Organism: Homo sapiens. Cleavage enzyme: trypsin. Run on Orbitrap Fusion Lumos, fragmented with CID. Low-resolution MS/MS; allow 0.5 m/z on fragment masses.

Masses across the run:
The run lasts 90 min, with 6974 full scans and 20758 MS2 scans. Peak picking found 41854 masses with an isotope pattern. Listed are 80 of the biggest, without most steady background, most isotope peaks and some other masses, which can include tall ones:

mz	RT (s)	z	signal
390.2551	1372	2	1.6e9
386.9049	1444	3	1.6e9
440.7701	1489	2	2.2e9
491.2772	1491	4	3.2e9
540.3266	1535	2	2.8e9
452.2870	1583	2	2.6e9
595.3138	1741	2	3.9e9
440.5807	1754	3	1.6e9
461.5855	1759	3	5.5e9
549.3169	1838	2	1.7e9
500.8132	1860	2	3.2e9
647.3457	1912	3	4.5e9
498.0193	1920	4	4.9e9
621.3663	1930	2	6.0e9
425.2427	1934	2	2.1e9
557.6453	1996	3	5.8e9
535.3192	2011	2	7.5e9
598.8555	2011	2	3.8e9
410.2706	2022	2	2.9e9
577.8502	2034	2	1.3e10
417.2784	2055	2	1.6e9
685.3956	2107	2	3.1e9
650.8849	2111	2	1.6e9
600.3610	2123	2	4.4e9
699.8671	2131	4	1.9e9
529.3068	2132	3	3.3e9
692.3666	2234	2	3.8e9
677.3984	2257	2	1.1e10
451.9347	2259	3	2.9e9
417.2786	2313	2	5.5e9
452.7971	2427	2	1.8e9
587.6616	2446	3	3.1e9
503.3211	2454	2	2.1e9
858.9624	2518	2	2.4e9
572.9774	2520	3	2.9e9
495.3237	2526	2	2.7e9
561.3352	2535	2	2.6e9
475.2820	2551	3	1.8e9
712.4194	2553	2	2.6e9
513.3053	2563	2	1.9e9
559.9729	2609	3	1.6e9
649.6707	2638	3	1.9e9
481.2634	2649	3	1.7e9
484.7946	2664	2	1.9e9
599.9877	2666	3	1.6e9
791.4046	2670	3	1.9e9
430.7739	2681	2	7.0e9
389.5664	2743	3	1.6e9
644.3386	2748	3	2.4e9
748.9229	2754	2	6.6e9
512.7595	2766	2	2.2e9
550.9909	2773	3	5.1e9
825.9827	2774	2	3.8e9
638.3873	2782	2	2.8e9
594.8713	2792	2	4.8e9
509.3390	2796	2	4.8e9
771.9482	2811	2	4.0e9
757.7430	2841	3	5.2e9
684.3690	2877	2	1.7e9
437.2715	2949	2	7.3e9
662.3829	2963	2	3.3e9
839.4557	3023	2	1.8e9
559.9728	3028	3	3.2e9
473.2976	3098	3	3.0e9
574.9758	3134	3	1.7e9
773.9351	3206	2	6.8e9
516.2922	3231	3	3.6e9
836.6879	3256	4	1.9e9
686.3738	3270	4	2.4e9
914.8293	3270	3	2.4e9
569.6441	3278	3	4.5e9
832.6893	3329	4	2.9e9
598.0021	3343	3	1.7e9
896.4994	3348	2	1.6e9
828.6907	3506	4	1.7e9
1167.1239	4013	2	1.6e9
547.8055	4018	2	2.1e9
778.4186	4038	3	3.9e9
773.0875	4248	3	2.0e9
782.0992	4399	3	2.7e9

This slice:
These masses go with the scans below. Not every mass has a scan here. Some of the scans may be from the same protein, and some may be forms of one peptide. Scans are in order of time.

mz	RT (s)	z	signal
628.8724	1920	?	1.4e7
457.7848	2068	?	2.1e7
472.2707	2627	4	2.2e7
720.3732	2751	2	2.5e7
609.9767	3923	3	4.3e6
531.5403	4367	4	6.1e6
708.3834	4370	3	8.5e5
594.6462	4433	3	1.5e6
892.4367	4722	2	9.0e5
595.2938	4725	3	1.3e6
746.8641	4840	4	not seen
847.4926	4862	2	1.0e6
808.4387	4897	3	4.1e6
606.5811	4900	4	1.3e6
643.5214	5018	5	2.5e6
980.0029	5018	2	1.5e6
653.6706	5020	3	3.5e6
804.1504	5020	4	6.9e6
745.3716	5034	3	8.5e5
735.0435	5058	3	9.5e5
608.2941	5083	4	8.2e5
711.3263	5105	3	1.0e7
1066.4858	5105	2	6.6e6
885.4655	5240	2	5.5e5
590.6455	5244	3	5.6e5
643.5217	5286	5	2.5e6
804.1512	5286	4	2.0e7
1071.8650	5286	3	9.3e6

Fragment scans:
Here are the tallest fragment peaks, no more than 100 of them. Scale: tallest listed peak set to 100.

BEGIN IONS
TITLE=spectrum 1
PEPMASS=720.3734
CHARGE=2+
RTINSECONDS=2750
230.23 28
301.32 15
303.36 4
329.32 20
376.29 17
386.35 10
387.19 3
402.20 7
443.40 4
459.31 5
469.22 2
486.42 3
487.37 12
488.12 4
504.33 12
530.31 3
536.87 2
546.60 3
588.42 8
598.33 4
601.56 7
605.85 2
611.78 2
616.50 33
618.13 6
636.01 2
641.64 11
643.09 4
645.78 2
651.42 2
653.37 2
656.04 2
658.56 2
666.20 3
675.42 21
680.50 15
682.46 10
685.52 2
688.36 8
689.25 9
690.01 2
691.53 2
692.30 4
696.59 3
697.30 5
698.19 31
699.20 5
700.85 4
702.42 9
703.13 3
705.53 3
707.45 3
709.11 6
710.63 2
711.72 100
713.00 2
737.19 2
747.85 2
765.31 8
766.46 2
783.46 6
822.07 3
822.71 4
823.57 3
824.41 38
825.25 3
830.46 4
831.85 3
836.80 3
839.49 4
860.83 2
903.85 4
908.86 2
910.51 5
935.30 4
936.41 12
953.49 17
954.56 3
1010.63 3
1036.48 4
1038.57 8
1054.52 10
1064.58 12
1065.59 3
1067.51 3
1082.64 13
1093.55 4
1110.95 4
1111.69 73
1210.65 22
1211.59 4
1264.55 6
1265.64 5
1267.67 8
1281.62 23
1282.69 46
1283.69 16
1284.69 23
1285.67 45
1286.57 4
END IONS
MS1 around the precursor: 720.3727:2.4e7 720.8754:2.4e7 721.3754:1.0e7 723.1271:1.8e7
Plausible peptides:
#1 [TMT6plex]-VGTEC[Methylthio]GNQK[TMT6plex] (0.99)
Protein: Filamin-A (FLNA, P21333)
Identified fragments: {"precursor-18^2+": 711.72, "y8": 1111.69, "y5": 824.41, "b4": 616.50, "y4": 675.42, "b1": 329.32, "y1": 376.29, "y6": 953.49, "a1": 301.32, "b3": 487.37, "b8": 1064.58, "y2": 504.33, "b7": 936.41, "b2": 386.35, "y7": 1054.52, "a4": 588.42, "b5": 765.31, "a3": 459.31, "b4-18": 598.33, "y8-18": 1093.55, "y5 isotope": 825.25, "y6 isotope": 954.56, "y2-18": 486.42, "b8 isotope": 1065.59, "b2 isotope": 387.19, "b5 isotope": 766.46}

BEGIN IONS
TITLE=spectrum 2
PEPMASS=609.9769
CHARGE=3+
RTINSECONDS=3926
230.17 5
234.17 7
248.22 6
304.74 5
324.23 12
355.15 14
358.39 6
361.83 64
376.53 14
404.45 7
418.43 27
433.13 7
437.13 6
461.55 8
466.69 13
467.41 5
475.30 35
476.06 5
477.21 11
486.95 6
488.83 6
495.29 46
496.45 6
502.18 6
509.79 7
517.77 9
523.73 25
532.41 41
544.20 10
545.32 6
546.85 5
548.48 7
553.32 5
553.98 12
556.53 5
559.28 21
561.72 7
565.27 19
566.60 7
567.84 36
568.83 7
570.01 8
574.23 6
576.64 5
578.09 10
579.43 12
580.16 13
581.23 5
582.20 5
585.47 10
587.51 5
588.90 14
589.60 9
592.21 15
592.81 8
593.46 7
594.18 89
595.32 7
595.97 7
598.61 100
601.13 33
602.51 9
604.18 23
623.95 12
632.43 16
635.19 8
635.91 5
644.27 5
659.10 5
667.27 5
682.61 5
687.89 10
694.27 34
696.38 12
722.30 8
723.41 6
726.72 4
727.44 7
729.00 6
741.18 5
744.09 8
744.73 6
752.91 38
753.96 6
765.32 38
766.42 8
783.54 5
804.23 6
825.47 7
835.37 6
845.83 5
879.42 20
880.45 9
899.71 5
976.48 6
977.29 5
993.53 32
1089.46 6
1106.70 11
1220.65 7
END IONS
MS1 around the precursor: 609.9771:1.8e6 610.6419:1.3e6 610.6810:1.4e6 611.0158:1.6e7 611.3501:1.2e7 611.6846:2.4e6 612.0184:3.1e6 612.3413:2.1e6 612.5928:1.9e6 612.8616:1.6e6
Plausible peptides:
#1 [TMT6plex]-QHLNLNNAEQLC[Methylthio]R (0.99)
Protein: Phosphatidylserine lipase ABHD16A (ABHD16A, O95870)
Identified fragments: {"b4^2+": 361.83, "b2": 495.29, "b7^2+": 532.41, "b11^2+": 752.91, "y6": 765.32, "b8^2+": 567.84, "b6^2+": 475.30, "y5": 694.27, "y8": 993.53, "b5^2+": 418.43, "precursor-18^3+": 604.18, "b8-17^2+ or b8-18^2+": 559.28, "y7": 879.42, "y4": 565.27, "b9^2+": 632.43, "y2": 324.23, "y9^2+": 553.98, "b10^2+": 696.38, "b2-18": 477.21, "y7 isotope": 880.45, "b4": 722.30, "y6 isotope": 766.42, "y10": 1220.65, "y3": 437.13, "b2 isotope": 496.45, "b3^2+": 304.74}

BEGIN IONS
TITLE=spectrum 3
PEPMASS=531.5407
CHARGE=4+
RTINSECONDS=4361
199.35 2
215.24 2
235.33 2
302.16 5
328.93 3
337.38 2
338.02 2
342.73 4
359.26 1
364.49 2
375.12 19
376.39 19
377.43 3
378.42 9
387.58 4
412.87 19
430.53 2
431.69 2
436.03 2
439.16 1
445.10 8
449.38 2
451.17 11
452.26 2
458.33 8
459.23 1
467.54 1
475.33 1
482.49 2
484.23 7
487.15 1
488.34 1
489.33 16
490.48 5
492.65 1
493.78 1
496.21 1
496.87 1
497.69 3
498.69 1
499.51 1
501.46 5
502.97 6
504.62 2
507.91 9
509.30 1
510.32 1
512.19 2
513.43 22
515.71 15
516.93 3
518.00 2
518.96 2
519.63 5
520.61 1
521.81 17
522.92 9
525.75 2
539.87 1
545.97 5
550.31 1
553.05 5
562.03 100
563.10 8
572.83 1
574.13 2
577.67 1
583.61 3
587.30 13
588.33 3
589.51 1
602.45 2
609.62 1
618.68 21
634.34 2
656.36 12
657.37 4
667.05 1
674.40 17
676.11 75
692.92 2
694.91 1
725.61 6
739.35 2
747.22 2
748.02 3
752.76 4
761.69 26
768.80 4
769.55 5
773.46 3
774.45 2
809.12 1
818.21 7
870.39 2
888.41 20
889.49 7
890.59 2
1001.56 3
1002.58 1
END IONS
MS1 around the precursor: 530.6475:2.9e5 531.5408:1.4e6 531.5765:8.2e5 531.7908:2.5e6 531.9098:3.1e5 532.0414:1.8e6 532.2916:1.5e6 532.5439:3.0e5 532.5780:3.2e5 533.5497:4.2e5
Plausible peptides:
#1 [TMT6plex]-EVESVDLPHC[Methylthio]HLIK[TMT6plex] (0.99)
Protein: Serum paraoxonase/arylesterase 2 (PON2, Q15165)
Identified fragments: {"y7^2+": 562.03, "y9^2+": 676.11, "b11^2+": 761.69, "y6^2+": 513.43, "y8^2+ or b9^2+": 618.68, "y5 or b6": 888.41, "y8^3+": 412.87, "y7^3+": 375.12, "y1": 376.39, "b4": 674.40, "y2": 489.33, "b3": 587.30, "b4-18": 656.36, "y9^3+": 451.17, "b11^3+": 507.91, "b2": 458.33, "y10^2+": 725.61, "y2 isotope": 490.48, "b7^2+": 501.46, "b4-18 isotope": 657.37, "y11^2+": 768.80, "b3 isotope": 588.33, "b5": 773.46, "y1 isotope": 377.43, "b7": 1001.56, "y3": 602.45, "y4": 739.35, "b5 isotope": 774.45, "b7 isotope": 1002.58, "b2 isotope": 459.23}

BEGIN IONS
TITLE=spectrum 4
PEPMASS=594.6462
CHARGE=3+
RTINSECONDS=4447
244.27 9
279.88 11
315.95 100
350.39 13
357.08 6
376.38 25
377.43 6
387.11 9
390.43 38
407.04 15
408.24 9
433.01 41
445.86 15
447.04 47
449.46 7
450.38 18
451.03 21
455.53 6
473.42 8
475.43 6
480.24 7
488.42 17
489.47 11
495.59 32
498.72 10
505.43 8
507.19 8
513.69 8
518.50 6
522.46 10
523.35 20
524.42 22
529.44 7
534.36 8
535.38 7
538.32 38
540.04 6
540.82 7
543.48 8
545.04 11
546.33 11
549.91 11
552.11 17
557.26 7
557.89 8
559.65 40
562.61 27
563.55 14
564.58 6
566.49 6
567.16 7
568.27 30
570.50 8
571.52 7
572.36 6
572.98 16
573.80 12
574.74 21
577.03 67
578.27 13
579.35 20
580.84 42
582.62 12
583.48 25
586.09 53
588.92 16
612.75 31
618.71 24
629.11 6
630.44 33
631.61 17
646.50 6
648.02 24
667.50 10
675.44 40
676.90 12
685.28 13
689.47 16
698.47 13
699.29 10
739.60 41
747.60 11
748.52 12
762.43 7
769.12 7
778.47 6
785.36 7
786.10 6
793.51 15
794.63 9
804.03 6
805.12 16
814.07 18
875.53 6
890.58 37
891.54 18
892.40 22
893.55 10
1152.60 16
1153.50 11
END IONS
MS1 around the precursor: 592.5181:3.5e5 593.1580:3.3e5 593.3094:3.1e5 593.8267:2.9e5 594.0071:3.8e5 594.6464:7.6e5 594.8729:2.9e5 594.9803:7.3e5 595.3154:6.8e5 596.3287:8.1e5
Plausible peptides:
#1 [TMT6plex]-REDC[Methylthio]LPYAATVLR (0.99)
Protein: Tubulin-specific chaperone D (TBCD, Q9BTW9)
Identified fragments: {"y6^2+ or b3^2+": 315.95, "y10^2+ or b7^2+": 577.03, "b5^2+": 447.04, "b4^2+": 390.43, "y8": 890.58, "y6 or b3": 630.44, "b6^2+": 495.59, "b8^2+": 612.75, "b9^2+": 648.02, "b5": 892.40, "y8 isotope": 891.54, "y4": 488.42, "b10-18^2+": 689.47, "precursor-18^3+": 588.92, "y10 or b7": 1152.60, "y8^2+": 445.86, "y7": 793.51, "b10^2+": 698.47, "b5 isotope": 893.55, "y7 isotope": 794.63, "b4-17": 762.43, "b5-17": 875.53}

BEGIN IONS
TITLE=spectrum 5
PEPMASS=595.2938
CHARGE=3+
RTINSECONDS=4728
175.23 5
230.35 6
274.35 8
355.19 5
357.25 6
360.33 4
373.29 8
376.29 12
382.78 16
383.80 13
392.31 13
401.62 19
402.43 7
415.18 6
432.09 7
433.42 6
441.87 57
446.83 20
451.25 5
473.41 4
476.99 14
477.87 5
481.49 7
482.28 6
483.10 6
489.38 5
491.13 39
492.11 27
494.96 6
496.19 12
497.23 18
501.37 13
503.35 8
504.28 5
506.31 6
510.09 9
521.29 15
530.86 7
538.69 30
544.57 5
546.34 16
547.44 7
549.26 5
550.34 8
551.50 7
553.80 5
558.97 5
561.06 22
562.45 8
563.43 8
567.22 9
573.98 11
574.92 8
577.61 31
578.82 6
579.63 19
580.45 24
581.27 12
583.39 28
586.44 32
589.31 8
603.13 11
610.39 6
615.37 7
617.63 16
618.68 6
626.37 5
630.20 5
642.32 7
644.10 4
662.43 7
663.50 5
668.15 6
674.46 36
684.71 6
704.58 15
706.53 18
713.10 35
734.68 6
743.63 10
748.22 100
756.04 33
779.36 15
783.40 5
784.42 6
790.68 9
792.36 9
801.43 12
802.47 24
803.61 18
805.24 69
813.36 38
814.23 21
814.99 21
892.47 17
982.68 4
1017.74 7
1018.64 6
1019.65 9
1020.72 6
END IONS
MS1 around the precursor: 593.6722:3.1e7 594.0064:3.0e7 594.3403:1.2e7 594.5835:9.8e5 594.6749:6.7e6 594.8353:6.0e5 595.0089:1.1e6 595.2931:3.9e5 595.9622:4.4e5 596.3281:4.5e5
Plausible peptides:
#1 [TMT6plex]-GSFEELC[Methylthio]QNQVVR (0.90)
Protein: Long-chain-fatty-acid--CoA ligase 5 (ACSL5, Q9ULC5)
Identified fragments: {"b12^2+": 805.24, "b11^2+": 756.04, "y7^2+ or b6^2+": 446.83, "b6 or y7": 892.47, "b5": 779.36, "b3 or b7^2+": 521.29, "y4": 501.37, "precursor-18^3+": 589.31, "y3": 373.29, "y5": 615.37, "y1": 175.23}

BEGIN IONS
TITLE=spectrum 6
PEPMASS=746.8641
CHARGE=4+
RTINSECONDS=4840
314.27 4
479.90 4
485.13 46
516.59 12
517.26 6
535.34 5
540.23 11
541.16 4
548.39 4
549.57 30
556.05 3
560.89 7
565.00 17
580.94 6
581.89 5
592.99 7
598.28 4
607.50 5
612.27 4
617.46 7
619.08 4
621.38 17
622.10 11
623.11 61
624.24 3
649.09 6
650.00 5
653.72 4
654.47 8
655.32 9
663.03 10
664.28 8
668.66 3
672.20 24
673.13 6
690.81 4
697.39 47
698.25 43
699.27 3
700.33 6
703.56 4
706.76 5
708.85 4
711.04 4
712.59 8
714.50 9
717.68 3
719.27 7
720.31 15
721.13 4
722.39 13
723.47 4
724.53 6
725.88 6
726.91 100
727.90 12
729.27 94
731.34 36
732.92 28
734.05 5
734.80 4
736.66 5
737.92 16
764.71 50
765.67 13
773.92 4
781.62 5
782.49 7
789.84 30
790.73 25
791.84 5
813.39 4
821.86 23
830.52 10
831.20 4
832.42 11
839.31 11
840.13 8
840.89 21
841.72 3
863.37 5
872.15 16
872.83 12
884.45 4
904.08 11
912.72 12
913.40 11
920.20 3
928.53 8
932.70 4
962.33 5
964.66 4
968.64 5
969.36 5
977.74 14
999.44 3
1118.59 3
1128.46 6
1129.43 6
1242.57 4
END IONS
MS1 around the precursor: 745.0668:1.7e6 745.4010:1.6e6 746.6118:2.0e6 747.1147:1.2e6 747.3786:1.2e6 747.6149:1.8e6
Plausible peptides:
#1 AYHEQLSVAEITNAC[Methylthio]FEPANQM[Oxidation]VK[TMT6plex] (0.75)
#2 AYHEQLSVAEITNAC[Methylthio]FEP[Oxidation]ANQMVK[TMT6plex] (0.15)
The doubt is over which residue is modified.
Protein: Tubulin alpha-1A chain (TUBA1A, Q71U36) (or a close relative)
Identified fragments, assuming the first: {"b13^2+ or y10^2+": 729.27, "b14^2+": 764.71, "b12^2+": 672.20, "y12^2+": 821.86, "b11^2+": 621.38, "b10^2+": 565.00, "y13^2+": 872.83, "b16^2+": 912.72, "b15^2+": 839.31, "b12-18^2+": 663.03, "b8": 928.53, "b10": 1128.46, "y20^2+": 1242.57, "b9": 999.44}

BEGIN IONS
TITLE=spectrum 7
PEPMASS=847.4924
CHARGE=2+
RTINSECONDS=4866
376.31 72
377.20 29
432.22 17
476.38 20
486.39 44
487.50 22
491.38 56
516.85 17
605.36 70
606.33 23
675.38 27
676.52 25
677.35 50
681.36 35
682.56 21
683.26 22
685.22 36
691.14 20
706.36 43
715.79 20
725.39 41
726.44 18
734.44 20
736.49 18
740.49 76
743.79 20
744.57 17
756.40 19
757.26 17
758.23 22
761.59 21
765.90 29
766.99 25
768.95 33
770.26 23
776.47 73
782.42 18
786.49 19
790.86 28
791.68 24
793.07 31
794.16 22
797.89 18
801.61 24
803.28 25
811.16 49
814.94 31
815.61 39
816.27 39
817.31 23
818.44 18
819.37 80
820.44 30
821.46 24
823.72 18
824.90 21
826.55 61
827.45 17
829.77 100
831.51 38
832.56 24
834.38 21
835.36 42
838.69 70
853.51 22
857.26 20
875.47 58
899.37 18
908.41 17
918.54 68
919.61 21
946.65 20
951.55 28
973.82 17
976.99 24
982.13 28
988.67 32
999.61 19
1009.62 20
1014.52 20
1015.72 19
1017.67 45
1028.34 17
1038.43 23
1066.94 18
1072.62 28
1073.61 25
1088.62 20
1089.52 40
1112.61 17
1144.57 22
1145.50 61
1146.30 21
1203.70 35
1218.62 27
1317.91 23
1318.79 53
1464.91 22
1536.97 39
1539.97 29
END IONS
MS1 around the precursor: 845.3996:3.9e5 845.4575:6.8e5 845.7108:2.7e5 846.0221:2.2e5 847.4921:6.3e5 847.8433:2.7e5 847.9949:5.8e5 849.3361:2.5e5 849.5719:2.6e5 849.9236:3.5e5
Plausible peptides:
#1 [TMT6plex]-FVETLVVADDK[TMT6plex] (0.99)
Protein: A disintegrin and metalloproteinase with thrombospondin motifs 4 (ADAMTS4, O75173)
Identified fragments: {"b5": 819.37, "y5": 776.47, "y1": 376.31, "precursor-18^2+": 838.69, "b3": 605.36, "b6": 918.54, "y6": 875.47, "y2": 491.38, "b10": 1318.79, "y4": 677.35, "b7": 1017.67, "b4": 706.36, "y8": 1089.52, "b9": 1203.70, "y7": 988.67, "b5 isotope": 820.44, "b1": 377.20, "y8-17": 1072.62, "y9": 1218.62, "y3": 606.33, "b6 isotope": 919.61, "b2": 476.38, "b8": 1088.62, "b7-18": 999.61}

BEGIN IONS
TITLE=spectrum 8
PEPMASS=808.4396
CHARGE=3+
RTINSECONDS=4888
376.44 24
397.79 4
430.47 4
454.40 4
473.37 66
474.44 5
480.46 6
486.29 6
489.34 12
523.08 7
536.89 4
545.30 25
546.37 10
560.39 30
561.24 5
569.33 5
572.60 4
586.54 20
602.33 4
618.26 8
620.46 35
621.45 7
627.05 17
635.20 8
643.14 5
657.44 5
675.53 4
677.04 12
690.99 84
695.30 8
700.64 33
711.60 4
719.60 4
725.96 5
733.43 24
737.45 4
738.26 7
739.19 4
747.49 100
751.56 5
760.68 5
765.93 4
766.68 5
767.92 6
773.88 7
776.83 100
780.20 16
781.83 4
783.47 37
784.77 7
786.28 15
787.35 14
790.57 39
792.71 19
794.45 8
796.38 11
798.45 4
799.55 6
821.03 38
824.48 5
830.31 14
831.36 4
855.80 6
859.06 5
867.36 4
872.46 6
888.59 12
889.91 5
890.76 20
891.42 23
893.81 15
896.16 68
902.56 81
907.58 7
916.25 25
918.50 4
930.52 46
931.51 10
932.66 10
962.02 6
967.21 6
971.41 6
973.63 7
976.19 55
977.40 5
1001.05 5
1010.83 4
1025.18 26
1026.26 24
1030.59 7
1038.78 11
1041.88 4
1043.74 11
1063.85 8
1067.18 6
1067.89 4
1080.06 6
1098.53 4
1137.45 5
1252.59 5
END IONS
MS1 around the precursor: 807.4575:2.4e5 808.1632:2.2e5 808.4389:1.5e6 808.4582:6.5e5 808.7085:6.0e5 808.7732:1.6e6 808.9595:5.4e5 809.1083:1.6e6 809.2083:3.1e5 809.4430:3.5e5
Plausible peptides:
#1 [TMT6plex]-VQEAHLTEDQIFYFPK[TMT6plex] (0.99)
Protein: Complement component C8 gamma chain (C8G, P07360)
Identified fragments: {"b11^2+": 747.49, "b10^2+": 690.99, "b13^2+": 902.56, "y2": 473.37, "b14^2+": 976.19, "y5": 930.52, "b12^2+": 821.03, "y4": 783.47, "y3": 620.46, "b8-18^2+": 560.39, "y1": 376.44, "y7^2+ or b3": 586.54, "b9^2+": 627.05, "y6": 1043.74, "y5 isotope": 931.51, "b5": 794.45, "b6": 907.58, "y3 isotope": 621.45, "b4": 657.44, "y2 isotope": 474.44, "b9": 1252.59}

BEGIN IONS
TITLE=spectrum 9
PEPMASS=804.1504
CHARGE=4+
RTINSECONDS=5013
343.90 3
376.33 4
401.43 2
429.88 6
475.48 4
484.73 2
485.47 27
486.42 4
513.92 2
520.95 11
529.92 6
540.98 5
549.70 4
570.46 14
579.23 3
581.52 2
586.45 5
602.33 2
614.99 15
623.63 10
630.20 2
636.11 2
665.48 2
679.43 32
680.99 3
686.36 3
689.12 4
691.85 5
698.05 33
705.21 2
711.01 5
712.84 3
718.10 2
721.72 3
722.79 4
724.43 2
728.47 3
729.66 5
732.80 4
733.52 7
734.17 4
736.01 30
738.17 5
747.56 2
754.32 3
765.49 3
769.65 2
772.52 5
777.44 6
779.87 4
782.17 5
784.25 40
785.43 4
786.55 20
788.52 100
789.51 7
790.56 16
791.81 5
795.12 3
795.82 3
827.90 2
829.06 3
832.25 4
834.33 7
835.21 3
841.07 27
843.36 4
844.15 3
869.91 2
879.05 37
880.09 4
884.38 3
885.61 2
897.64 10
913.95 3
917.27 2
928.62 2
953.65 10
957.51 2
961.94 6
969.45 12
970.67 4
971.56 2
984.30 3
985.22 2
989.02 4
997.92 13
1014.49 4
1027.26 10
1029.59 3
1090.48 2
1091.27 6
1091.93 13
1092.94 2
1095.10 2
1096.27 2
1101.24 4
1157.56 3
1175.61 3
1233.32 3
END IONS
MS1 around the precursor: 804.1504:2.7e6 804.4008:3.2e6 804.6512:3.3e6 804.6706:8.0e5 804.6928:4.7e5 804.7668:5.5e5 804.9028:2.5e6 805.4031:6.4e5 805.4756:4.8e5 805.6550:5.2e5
Plausible peptides:
#1 [TMT6plex]-AYHEQLSVAEITNAC[Methylthio]FEPANQM[Oxidation]VK[TMT6plex] (0.99)
Protein: Tubulin alpha-1A chain (TUBA1A, Q71U36) (or a close relative)
Identified fragments: {"b14^2+": 879.05, "b10^2+": 679.43, "b11^2+": 736.01, "b12^2+": 786.55, "b9^2+": 614.99, "b8-18^2+": 570.46, "b17^2+": 1091.93, "b7-18^2+": 520.95, "b15^2+": 953.65, "b16^2+": 1027.26, "y2": 475.48, "y1": 376.33, "b8": 1157.56}

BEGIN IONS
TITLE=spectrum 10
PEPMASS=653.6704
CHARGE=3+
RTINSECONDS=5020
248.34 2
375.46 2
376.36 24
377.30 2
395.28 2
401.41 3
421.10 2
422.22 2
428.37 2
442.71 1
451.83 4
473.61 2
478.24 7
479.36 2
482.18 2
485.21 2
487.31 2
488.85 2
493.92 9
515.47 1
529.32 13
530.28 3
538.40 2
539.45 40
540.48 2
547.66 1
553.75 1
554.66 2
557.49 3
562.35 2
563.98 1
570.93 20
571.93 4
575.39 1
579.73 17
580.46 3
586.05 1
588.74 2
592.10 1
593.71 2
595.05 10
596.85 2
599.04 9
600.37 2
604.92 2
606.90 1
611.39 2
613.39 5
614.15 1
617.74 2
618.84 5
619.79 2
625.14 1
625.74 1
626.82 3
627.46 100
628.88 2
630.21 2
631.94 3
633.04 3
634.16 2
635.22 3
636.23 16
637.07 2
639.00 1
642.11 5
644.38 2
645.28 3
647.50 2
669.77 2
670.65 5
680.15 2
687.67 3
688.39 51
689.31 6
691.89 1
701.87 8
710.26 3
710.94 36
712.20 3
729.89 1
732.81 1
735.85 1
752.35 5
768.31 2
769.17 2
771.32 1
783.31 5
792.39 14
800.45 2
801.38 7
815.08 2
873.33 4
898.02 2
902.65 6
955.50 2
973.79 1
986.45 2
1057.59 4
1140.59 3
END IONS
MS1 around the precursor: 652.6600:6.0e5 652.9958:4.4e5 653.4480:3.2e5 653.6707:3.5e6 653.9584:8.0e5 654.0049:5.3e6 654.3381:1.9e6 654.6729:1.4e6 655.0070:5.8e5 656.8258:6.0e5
Plausible peptides:
#1 [TMT6plex]-EESPSNLATLC[Methylthio]YK[TMT6plex] (0.99)
Protein: Protein HID1 (HID1, Q8IV36)
Identified fragments: {"b10-18^2+": 627.46, "y3": 688.39, "y2": 539.45, "b11^2+": 710.94, "y1": 376.36, "b9-18^2+": 570.93, "b9^2+": 579.73, "b10^2+ or y9-17^2+": 636.23, "b12^2+": 792.39, "b8^2+": 529.32, "b7^2+": 493.92, "y5": 902.65, "y3 isotope": 689.31, "y5^2+": 451.83, "b8": 1057.59, "y1 isotope": 377.30, "y2 isotope": 540.48}

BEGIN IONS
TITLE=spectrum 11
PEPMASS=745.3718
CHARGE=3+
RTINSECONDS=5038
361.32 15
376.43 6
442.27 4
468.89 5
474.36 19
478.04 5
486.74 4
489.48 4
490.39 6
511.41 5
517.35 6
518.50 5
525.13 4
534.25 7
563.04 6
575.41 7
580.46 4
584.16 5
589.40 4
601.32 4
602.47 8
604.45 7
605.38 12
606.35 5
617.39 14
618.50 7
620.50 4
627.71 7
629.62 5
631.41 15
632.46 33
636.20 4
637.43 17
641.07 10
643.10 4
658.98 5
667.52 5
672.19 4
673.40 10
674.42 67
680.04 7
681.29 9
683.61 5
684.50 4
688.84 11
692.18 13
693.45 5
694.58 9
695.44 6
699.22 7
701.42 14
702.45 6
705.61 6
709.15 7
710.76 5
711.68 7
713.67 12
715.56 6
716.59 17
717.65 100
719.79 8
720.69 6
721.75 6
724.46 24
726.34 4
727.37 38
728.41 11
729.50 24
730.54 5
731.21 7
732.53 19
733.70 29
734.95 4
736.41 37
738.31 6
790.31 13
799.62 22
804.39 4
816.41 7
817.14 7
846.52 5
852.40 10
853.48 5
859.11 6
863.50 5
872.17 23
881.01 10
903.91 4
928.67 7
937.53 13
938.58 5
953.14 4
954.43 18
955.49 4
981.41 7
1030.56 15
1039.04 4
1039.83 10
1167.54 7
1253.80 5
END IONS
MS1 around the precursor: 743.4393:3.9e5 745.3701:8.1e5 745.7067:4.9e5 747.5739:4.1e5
Plausible peptides:
#1 [TMT6plex]-VLYSN[Deamidated]M[Oxidation]LGEENTYLWR (0.85)
Protein: Solute carrier family 25 member 3 (SLC25A3, Q00325)
Identified fragments: {"b4-18": 674.42, "b13-18^2+": 872.17, "b12^2+": 799.62, "y3": 474.36, "b6": 954.43, "y4": 637.43, "y2": 361.32, "b15^2+": 1030.56, "b5-17 or b12-18^2+": 790.31, "b14^2+ or b6-17": 937.53, "b3": 605.38, "y10^2+": 641.07, "y6": 852.40, "b13^2+": 881.01, "y7": 981.41, "y9": 1167.54, "y5": 738.31, "y6 isotope": 853.48, "b9": 1253.80, "b3 isotope": 606.35, "b2": 442.27, "b6 isotope": 955.49}

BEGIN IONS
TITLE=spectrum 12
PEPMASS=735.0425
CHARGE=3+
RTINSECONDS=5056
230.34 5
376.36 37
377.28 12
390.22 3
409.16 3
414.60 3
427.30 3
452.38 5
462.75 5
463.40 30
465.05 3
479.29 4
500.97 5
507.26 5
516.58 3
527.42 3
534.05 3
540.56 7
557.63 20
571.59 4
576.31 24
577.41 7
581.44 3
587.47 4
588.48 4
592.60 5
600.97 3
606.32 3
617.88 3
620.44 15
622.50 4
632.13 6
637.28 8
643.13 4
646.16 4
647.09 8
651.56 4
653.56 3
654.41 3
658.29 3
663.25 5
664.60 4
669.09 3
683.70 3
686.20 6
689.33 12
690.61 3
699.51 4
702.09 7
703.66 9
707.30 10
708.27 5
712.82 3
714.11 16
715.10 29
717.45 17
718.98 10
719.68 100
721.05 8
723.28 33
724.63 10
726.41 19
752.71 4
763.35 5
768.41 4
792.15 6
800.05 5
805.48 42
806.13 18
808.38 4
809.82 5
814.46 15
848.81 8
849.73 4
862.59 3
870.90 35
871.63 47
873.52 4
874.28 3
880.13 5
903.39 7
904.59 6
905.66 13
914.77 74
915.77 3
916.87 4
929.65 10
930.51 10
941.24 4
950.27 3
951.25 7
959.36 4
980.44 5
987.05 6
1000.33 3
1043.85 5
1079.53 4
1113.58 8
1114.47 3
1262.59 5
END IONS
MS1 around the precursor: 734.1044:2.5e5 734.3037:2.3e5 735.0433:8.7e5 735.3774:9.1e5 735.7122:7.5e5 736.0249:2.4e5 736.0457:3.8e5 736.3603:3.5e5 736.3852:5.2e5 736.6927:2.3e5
Plausible peptides:
#1 [TMT6plex]-AGQSQDLALC[Methylthio]DSYISK[TMT6plex] (0.90)
Protein: Zinc finger FYVE domain-containing protein 26 (ZFYVE26, Q68DK2)
Identified fragments: {"b15^2+": 914.77, "b13-18^2+": 805.48, "y1": 376.36, "b14^2+": 870.90, "y2": 463.40, "y3": 576.31, "b9^2+": 557.63, "b13^2+": 814.46, "b15-18^2+": 905.66, "y1 isotope": 377.28, "b11^2+": 689.33, "b7": 929.65, "b9": 1113.58, "y3 isotope": 577.41, "b10": 1262.59, "b9 isotope": 1114.47}

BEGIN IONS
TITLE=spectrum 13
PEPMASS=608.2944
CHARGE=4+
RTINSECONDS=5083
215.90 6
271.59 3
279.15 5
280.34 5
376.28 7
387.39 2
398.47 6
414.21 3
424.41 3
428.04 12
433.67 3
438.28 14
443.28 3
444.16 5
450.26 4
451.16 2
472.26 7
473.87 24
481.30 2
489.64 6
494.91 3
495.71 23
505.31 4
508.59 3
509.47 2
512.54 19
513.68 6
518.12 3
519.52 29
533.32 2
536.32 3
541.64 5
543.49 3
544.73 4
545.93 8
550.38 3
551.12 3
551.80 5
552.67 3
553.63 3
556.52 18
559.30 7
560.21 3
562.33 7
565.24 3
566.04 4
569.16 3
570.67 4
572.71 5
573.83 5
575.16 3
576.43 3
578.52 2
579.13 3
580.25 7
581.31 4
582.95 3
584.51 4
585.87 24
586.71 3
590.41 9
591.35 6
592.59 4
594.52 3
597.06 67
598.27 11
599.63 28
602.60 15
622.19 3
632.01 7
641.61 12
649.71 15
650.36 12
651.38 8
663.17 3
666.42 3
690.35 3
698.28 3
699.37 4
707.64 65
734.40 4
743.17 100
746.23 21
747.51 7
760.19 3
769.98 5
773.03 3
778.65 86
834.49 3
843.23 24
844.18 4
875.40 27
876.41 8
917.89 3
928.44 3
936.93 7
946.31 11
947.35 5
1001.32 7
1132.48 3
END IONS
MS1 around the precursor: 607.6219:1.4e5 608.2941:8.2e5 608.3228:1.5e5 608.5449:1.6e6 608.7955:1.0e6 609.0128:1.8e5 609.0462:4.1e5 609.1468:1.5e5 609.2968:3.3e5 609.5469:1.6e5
Plausible peptides:
#1 [TMT6plex]-YGFC[Methylthio]EAADQFHVLDEVRR (0.99)
Protein: Complement component C8 gamma chain (C8G, P07360)
Identified fragments: {"y12^2+": 743.17, "y13^2+": 778.65, "b3": 597.06, "y11^2+": 707.64, "y13^3+": 519.52, "b5": 875.40, "b6^2+": 473.87, "y14^2+": 843.23, "y9^2+": 585.87, "y12^3+": 495.71, "b4": 746.23, "y8^2+": 512.54, "y10^2+": 649.71, "b5^2+": 438.28, "b6": 946.31, "b5 isotope": 876.41, "y4": 559.30, "b6 isotope": 947.35, "b2": 450.26, "b8": 1132.48, "y4 isotope": 560.21}

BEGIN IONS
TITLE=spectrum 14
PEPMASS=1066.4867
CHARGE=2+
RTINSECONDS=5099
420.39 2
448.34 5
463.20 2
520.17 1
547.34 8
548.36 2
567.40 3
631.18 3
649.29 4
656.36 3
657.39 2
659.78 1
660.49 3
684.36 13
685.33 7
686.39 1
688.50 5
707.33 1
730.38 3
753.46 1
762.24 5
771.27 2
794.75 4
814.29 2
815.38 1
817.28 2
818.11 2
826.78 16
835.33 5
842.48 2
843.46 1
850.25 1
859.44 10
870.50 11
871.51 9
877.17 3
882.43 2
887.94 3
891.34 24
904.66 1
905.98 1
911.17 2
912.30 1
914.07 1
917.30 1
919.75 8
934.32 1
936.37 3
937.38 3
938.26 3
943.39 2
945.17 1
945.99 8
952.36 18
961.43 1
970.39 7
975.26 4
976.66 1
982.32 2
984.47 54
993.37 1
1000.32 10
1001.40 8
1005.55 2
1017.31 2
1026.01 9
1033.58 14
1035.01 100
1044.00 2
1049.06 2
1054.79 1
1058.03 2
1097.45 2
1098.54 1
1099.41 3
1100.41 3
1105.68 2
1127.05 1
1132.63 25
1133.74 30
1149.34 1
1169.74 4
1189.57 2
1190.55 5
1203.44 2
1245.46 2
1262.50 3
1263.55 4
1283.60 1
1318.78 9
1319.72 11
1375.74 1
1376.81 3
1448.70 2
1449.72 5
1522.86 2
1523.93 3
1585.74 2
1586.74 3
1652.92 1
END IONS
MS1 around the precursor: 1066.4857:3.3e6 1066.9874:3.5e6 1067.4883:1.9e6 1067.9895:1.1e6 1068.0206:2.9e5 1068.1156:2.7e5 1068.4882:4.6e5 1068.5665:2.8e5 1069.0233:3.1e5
Plausible peptides:
#1 [TMT6plex]-AFVHWYVGEGM[Oxidation]EEGEF (0.99)
Protein: Tubulin alpha-1A chain (TUBA1A, Q71U36) (or a close relative)
Identified fragments: {"b7": 1132.63, "b6": 1033.58, "b4": 684.36, "b5": 870.50, "y9": 1000.32, "b9": 1318.78, "b14^2+": 919.75, "b3": 547.34, "y9 isotope": 1001.40, "b4 isotope": 685.33, "b2": 448.34, "y10": 1099.41, "y11": 1262.50, "b11 isotope": 1523.93, "a4": 656.36, "b8": 1189.57, "a5": 842.48, "b11": 1522.86, "y12": 1448.70, "y7": 814.29, "a6": 1005.55, "b3 isotope": 548.36, "y7 isotope": 815.38}

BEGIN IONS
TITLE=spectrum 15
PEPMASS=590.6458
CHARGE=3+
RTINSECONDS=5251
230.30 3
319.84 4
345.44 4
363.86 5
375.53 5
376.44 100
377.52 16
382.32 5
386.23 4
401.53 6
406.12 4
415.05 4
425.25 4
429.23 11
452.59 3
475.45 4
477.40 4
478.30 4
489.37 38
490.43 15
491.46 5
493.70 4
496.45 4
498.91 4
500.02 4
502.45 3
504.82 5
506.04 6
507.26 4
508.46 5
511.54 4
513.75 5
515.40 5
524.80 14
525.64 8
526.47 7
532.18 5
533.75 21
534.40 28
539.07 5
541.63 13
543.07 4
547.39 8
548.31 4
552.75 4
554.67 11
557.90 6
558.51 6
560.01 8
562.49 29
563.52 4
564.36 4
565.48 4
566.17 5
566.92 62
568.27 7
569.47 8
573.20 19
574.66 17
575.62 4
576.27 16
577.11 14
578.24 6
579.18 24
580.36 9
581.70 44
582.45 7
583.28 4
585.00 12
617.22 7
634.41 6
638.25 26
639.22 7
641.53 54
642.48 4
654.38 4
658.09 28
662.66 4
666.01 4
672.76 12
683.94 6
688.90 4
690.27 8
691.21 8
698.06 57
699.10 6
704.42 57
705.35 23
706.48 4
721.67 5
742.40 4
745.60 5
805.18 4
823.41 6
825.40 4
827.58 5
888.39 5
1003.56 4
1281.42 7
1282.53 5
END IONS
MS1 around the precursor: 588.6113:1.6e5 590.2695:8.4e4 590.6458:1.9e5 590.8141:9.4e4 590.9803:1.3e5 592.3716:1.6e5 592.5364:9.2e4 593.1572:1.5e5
Plausible peptides:
#1 [TMT6plex]-VFDIPSDEC[Methylthio]IK[TMT6plex] (0.99)
Protein: Translation factor GUF1, mitochondrial (GUF1, Q8N442)
Identified fragments: {"y1": 376.44, "b8^2+": 566.92, "b10^2+": 698.06, "b4": 704.42, "b9^2+": 641.53, "y2": 489.37, "y3": 638.25, "b4 isotope": 705.35, "y7^2+": 533.75, "b3-18": 573.20, "y1 isotope": 377.52, "y2 isotope": 490.43, "y7-18^2+": 524.80, "precursor-18^3+": 585.00, "y3 isotope": 639.22, "b6": 888.39, "b7": 1003.56}

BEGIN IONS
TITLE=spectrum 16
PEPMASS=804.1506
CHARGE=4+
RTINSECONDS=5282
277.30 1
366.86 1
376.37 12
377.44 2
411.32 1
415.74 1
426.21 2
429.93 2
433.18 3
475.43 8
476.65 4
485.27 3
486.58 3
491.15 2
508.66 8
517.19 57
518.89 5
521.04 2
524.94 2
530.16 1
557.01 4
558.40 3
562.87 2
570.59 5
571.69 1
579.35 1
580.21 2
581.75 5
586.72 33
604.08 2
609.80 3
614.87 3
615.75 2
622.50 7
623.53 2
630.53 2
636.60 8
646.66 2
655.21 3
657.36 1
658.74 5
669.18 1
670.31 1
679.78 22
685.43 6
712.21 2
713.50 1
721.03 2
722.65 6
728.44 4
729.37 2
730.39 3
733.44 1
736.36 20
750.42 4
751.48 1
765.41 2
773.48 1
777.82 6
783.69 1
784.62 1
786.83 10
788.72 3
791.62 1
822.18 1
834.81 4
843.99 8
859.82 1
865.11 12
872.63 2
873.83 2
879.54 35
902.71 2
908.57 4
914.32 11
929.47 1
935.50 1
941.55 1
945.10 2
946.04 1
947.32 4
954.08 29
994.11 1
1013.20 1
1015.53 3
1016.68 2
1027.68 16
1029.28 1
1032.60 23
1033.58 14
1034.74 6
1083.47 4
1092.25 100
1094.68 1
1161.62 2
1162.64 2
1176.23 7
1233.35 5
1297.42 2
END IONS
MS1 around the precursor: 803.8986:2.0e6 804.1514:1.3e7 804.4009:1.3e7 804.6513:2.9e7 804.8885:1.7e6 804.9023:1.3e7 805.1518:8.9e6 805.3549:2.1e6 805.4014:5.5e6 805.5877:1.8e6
The same precursor as scan 9, but 4 min later. Shared peaks include that scan's b9^2+, b10^2+, b11^2+, b12^2+, y1 and y2.
Plausible peptides:
#1 [TMT6plex]-AYHEQLSVAEITNAC[Methylthio]FEPANQM[Oxidation]VK[TMT6plex] (0.99)
Protein: Tubulin alpha-1A chain (TUBA1A, Q71U36) (or a close relative)
Identified fragments: {"y7^2+": 517.19, "y7": 1032.60, "b10^2+": 679.78, "b11^2+": 736.36, "y7 isotope": 1033.58, "y1": 376.37, "b12^2+": 786.83, "y2": 475.43, "y3": 622.50, "y4": 750.42, "b9^2+": 614.87, "b4": 730.39, "y3 isotope": 623.53, "y8": 1161.62, "y1 isotope": 377.44, "y13^2+": 872.63, "y8 isotope": 1162.64, "y4 isotope": 751.48}

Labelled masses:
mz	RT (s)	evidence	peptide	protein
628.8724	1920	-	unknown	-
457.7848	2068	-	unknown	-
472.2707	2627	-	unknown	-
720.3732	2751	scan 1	[TMT6plex]-VGTEC[Methylthio]GNQK[TMT6plex]	FLNA
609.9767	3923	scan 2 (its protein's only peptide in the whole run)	[TMT6plex]-QHLNLNNAEQLC[Methylthio]R	ABHD16A (rests on one peptide)
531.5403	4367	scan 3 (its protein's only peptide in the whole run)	[TMT6plex]-EVESVDLPHC[Methylthio]HLIK[TMT6plex]	PON2 (rests on one peptide)
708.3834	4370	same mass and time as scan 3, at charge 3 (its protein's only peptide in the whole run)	[TMT6plex]-EVESVDLPHC[Methylthio]HLIK[TMT6plex]	PON2 (rests on one peptide)
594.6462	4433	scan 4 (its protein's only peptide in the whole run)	[TMT6plex]-REDC[Methylthio]LPYAATVLR	TBCD (rests on one peptide)
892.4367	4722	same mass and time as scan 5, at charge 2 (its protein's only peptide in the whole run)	[TMT6plex]-GSFEELC[Methylthio]QNQVVR	ACSL5 (rests on one peptide)
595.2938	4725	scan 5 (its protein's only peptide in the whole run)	[TMT6plex]-GSFEELC[Methylthio]QNQVVR	ACSL5 (rests on one peptide)
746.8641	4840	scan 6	AYHEQLSVAEITNAC[Methylthio]FEPANQM[Oxidation]VK[TMT6plex] (site uncertain)	TUBA1A (or a close relative)
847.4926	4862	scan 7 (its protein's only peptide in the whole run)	[TMT6plex]-FVETLVVADDK[TMT6plex]	ADAMTS4 (rests on one peptide)
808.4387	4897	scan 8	[TMT6plex]-VQEAHLTEDQIFYFPK[TMT6plex]	C8G
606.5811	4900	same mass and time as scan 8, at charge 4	[TMT6plex]-VQEAHLTEDQIFYFPK[TMT6plex]	C8G
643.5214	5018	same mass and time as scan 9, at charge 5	[TMT6plex]-AYHEQLSVAEITNAC[Methylthio]FEPANQM[Oxidation]VK[TMT6plex]	TUBA1A (or a close relative)
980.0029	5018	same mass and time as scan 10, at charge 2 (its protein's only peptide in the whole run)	[TMT6plex]-EESPSNLATLC[Methylthio]YK[TMT6plex]	HID1 (rests on one peptide)
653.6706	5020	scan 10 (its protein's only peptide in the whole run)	[TMT6plex]-EESPSNLATLC[Methylthio]YK[TMT6plex]	HID1 (rests on one peptide)
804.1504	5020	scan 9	[TMT6plex]-AYHEQLSVAEITNAC[Methylthio]FEPANQM[Oxidation]VK[TMT6plex]	TUBA1A (or a close relative)
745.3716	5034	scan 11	[TMT6plex]-VLYSN[Deamidated]M[Oxidation]LGEENTYLWR	SLC25A3
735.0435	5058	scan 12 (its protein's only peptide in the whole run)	[TMT6plex]-AGQSQDLALC[Methylthio]DSYISK[TMT6plex]	ZFYVE26 (rests on one peptide)
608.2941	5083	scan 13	[TMT6plex]-YGFC[Methylthio]EAADQFHVLDEVRR	C8G
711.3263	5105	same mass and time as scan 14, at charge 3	[TMT6plex]-AFVHWYVGEGM[Oxidation]EEGEF	TUBA1A (or a close relative)
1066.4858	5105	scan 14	[TMT6plex]-AFVHWYVGEGM[Oxidation]EEGEF	TUBA1A (or a close relative)
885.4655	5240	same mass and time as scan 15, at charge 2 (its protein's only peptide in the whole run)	[TMT6plex]-VFDIPSDEC[Methylthio]IK[TMT6plex]	GUF1 (rests on one peptide)
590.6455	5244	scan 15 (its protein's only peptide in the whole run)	[TMT6plex]-VFDIPSDEC[Methylthio]IK[TMT6plex]	GUF1 (rests on one peptide)
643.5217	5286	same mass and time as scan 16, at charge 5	[TMT6plex]-AYHEQLSVAEITNAC[Methylthio]FEPANQM[Oxidation]VK[TMT6plex]	TUBA1A (or a close relative)
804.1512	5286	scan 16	[TMT6plex]-AYHEQLSVAEITNAC[Methylthio]FEPANQM[Oxidation]VK[TMT6plex]	TUBA1A (or a close relative)
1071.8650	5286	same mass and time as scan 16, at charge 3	[TMT6plex]-AYHEQLSVAEITNAC[Methylthio]FEPANQM[Oxidation]VK[TMT6plex]	TUBA1A (or a close relative)

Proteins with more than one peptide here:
- Scans 6, 9, 14 and 16: 2 peptides of Tubulin alpha-1A chain (TUBA1A, Q71U36). These scans cover residues 281-304 and 403-418 of its 451 residues. Each could also come from a close relative.
- Scans 8 and 13: 2 peptides of Complement component C8 gamma chain (C8G, P07360). These scans cover residues 169-202 of its 202 residues.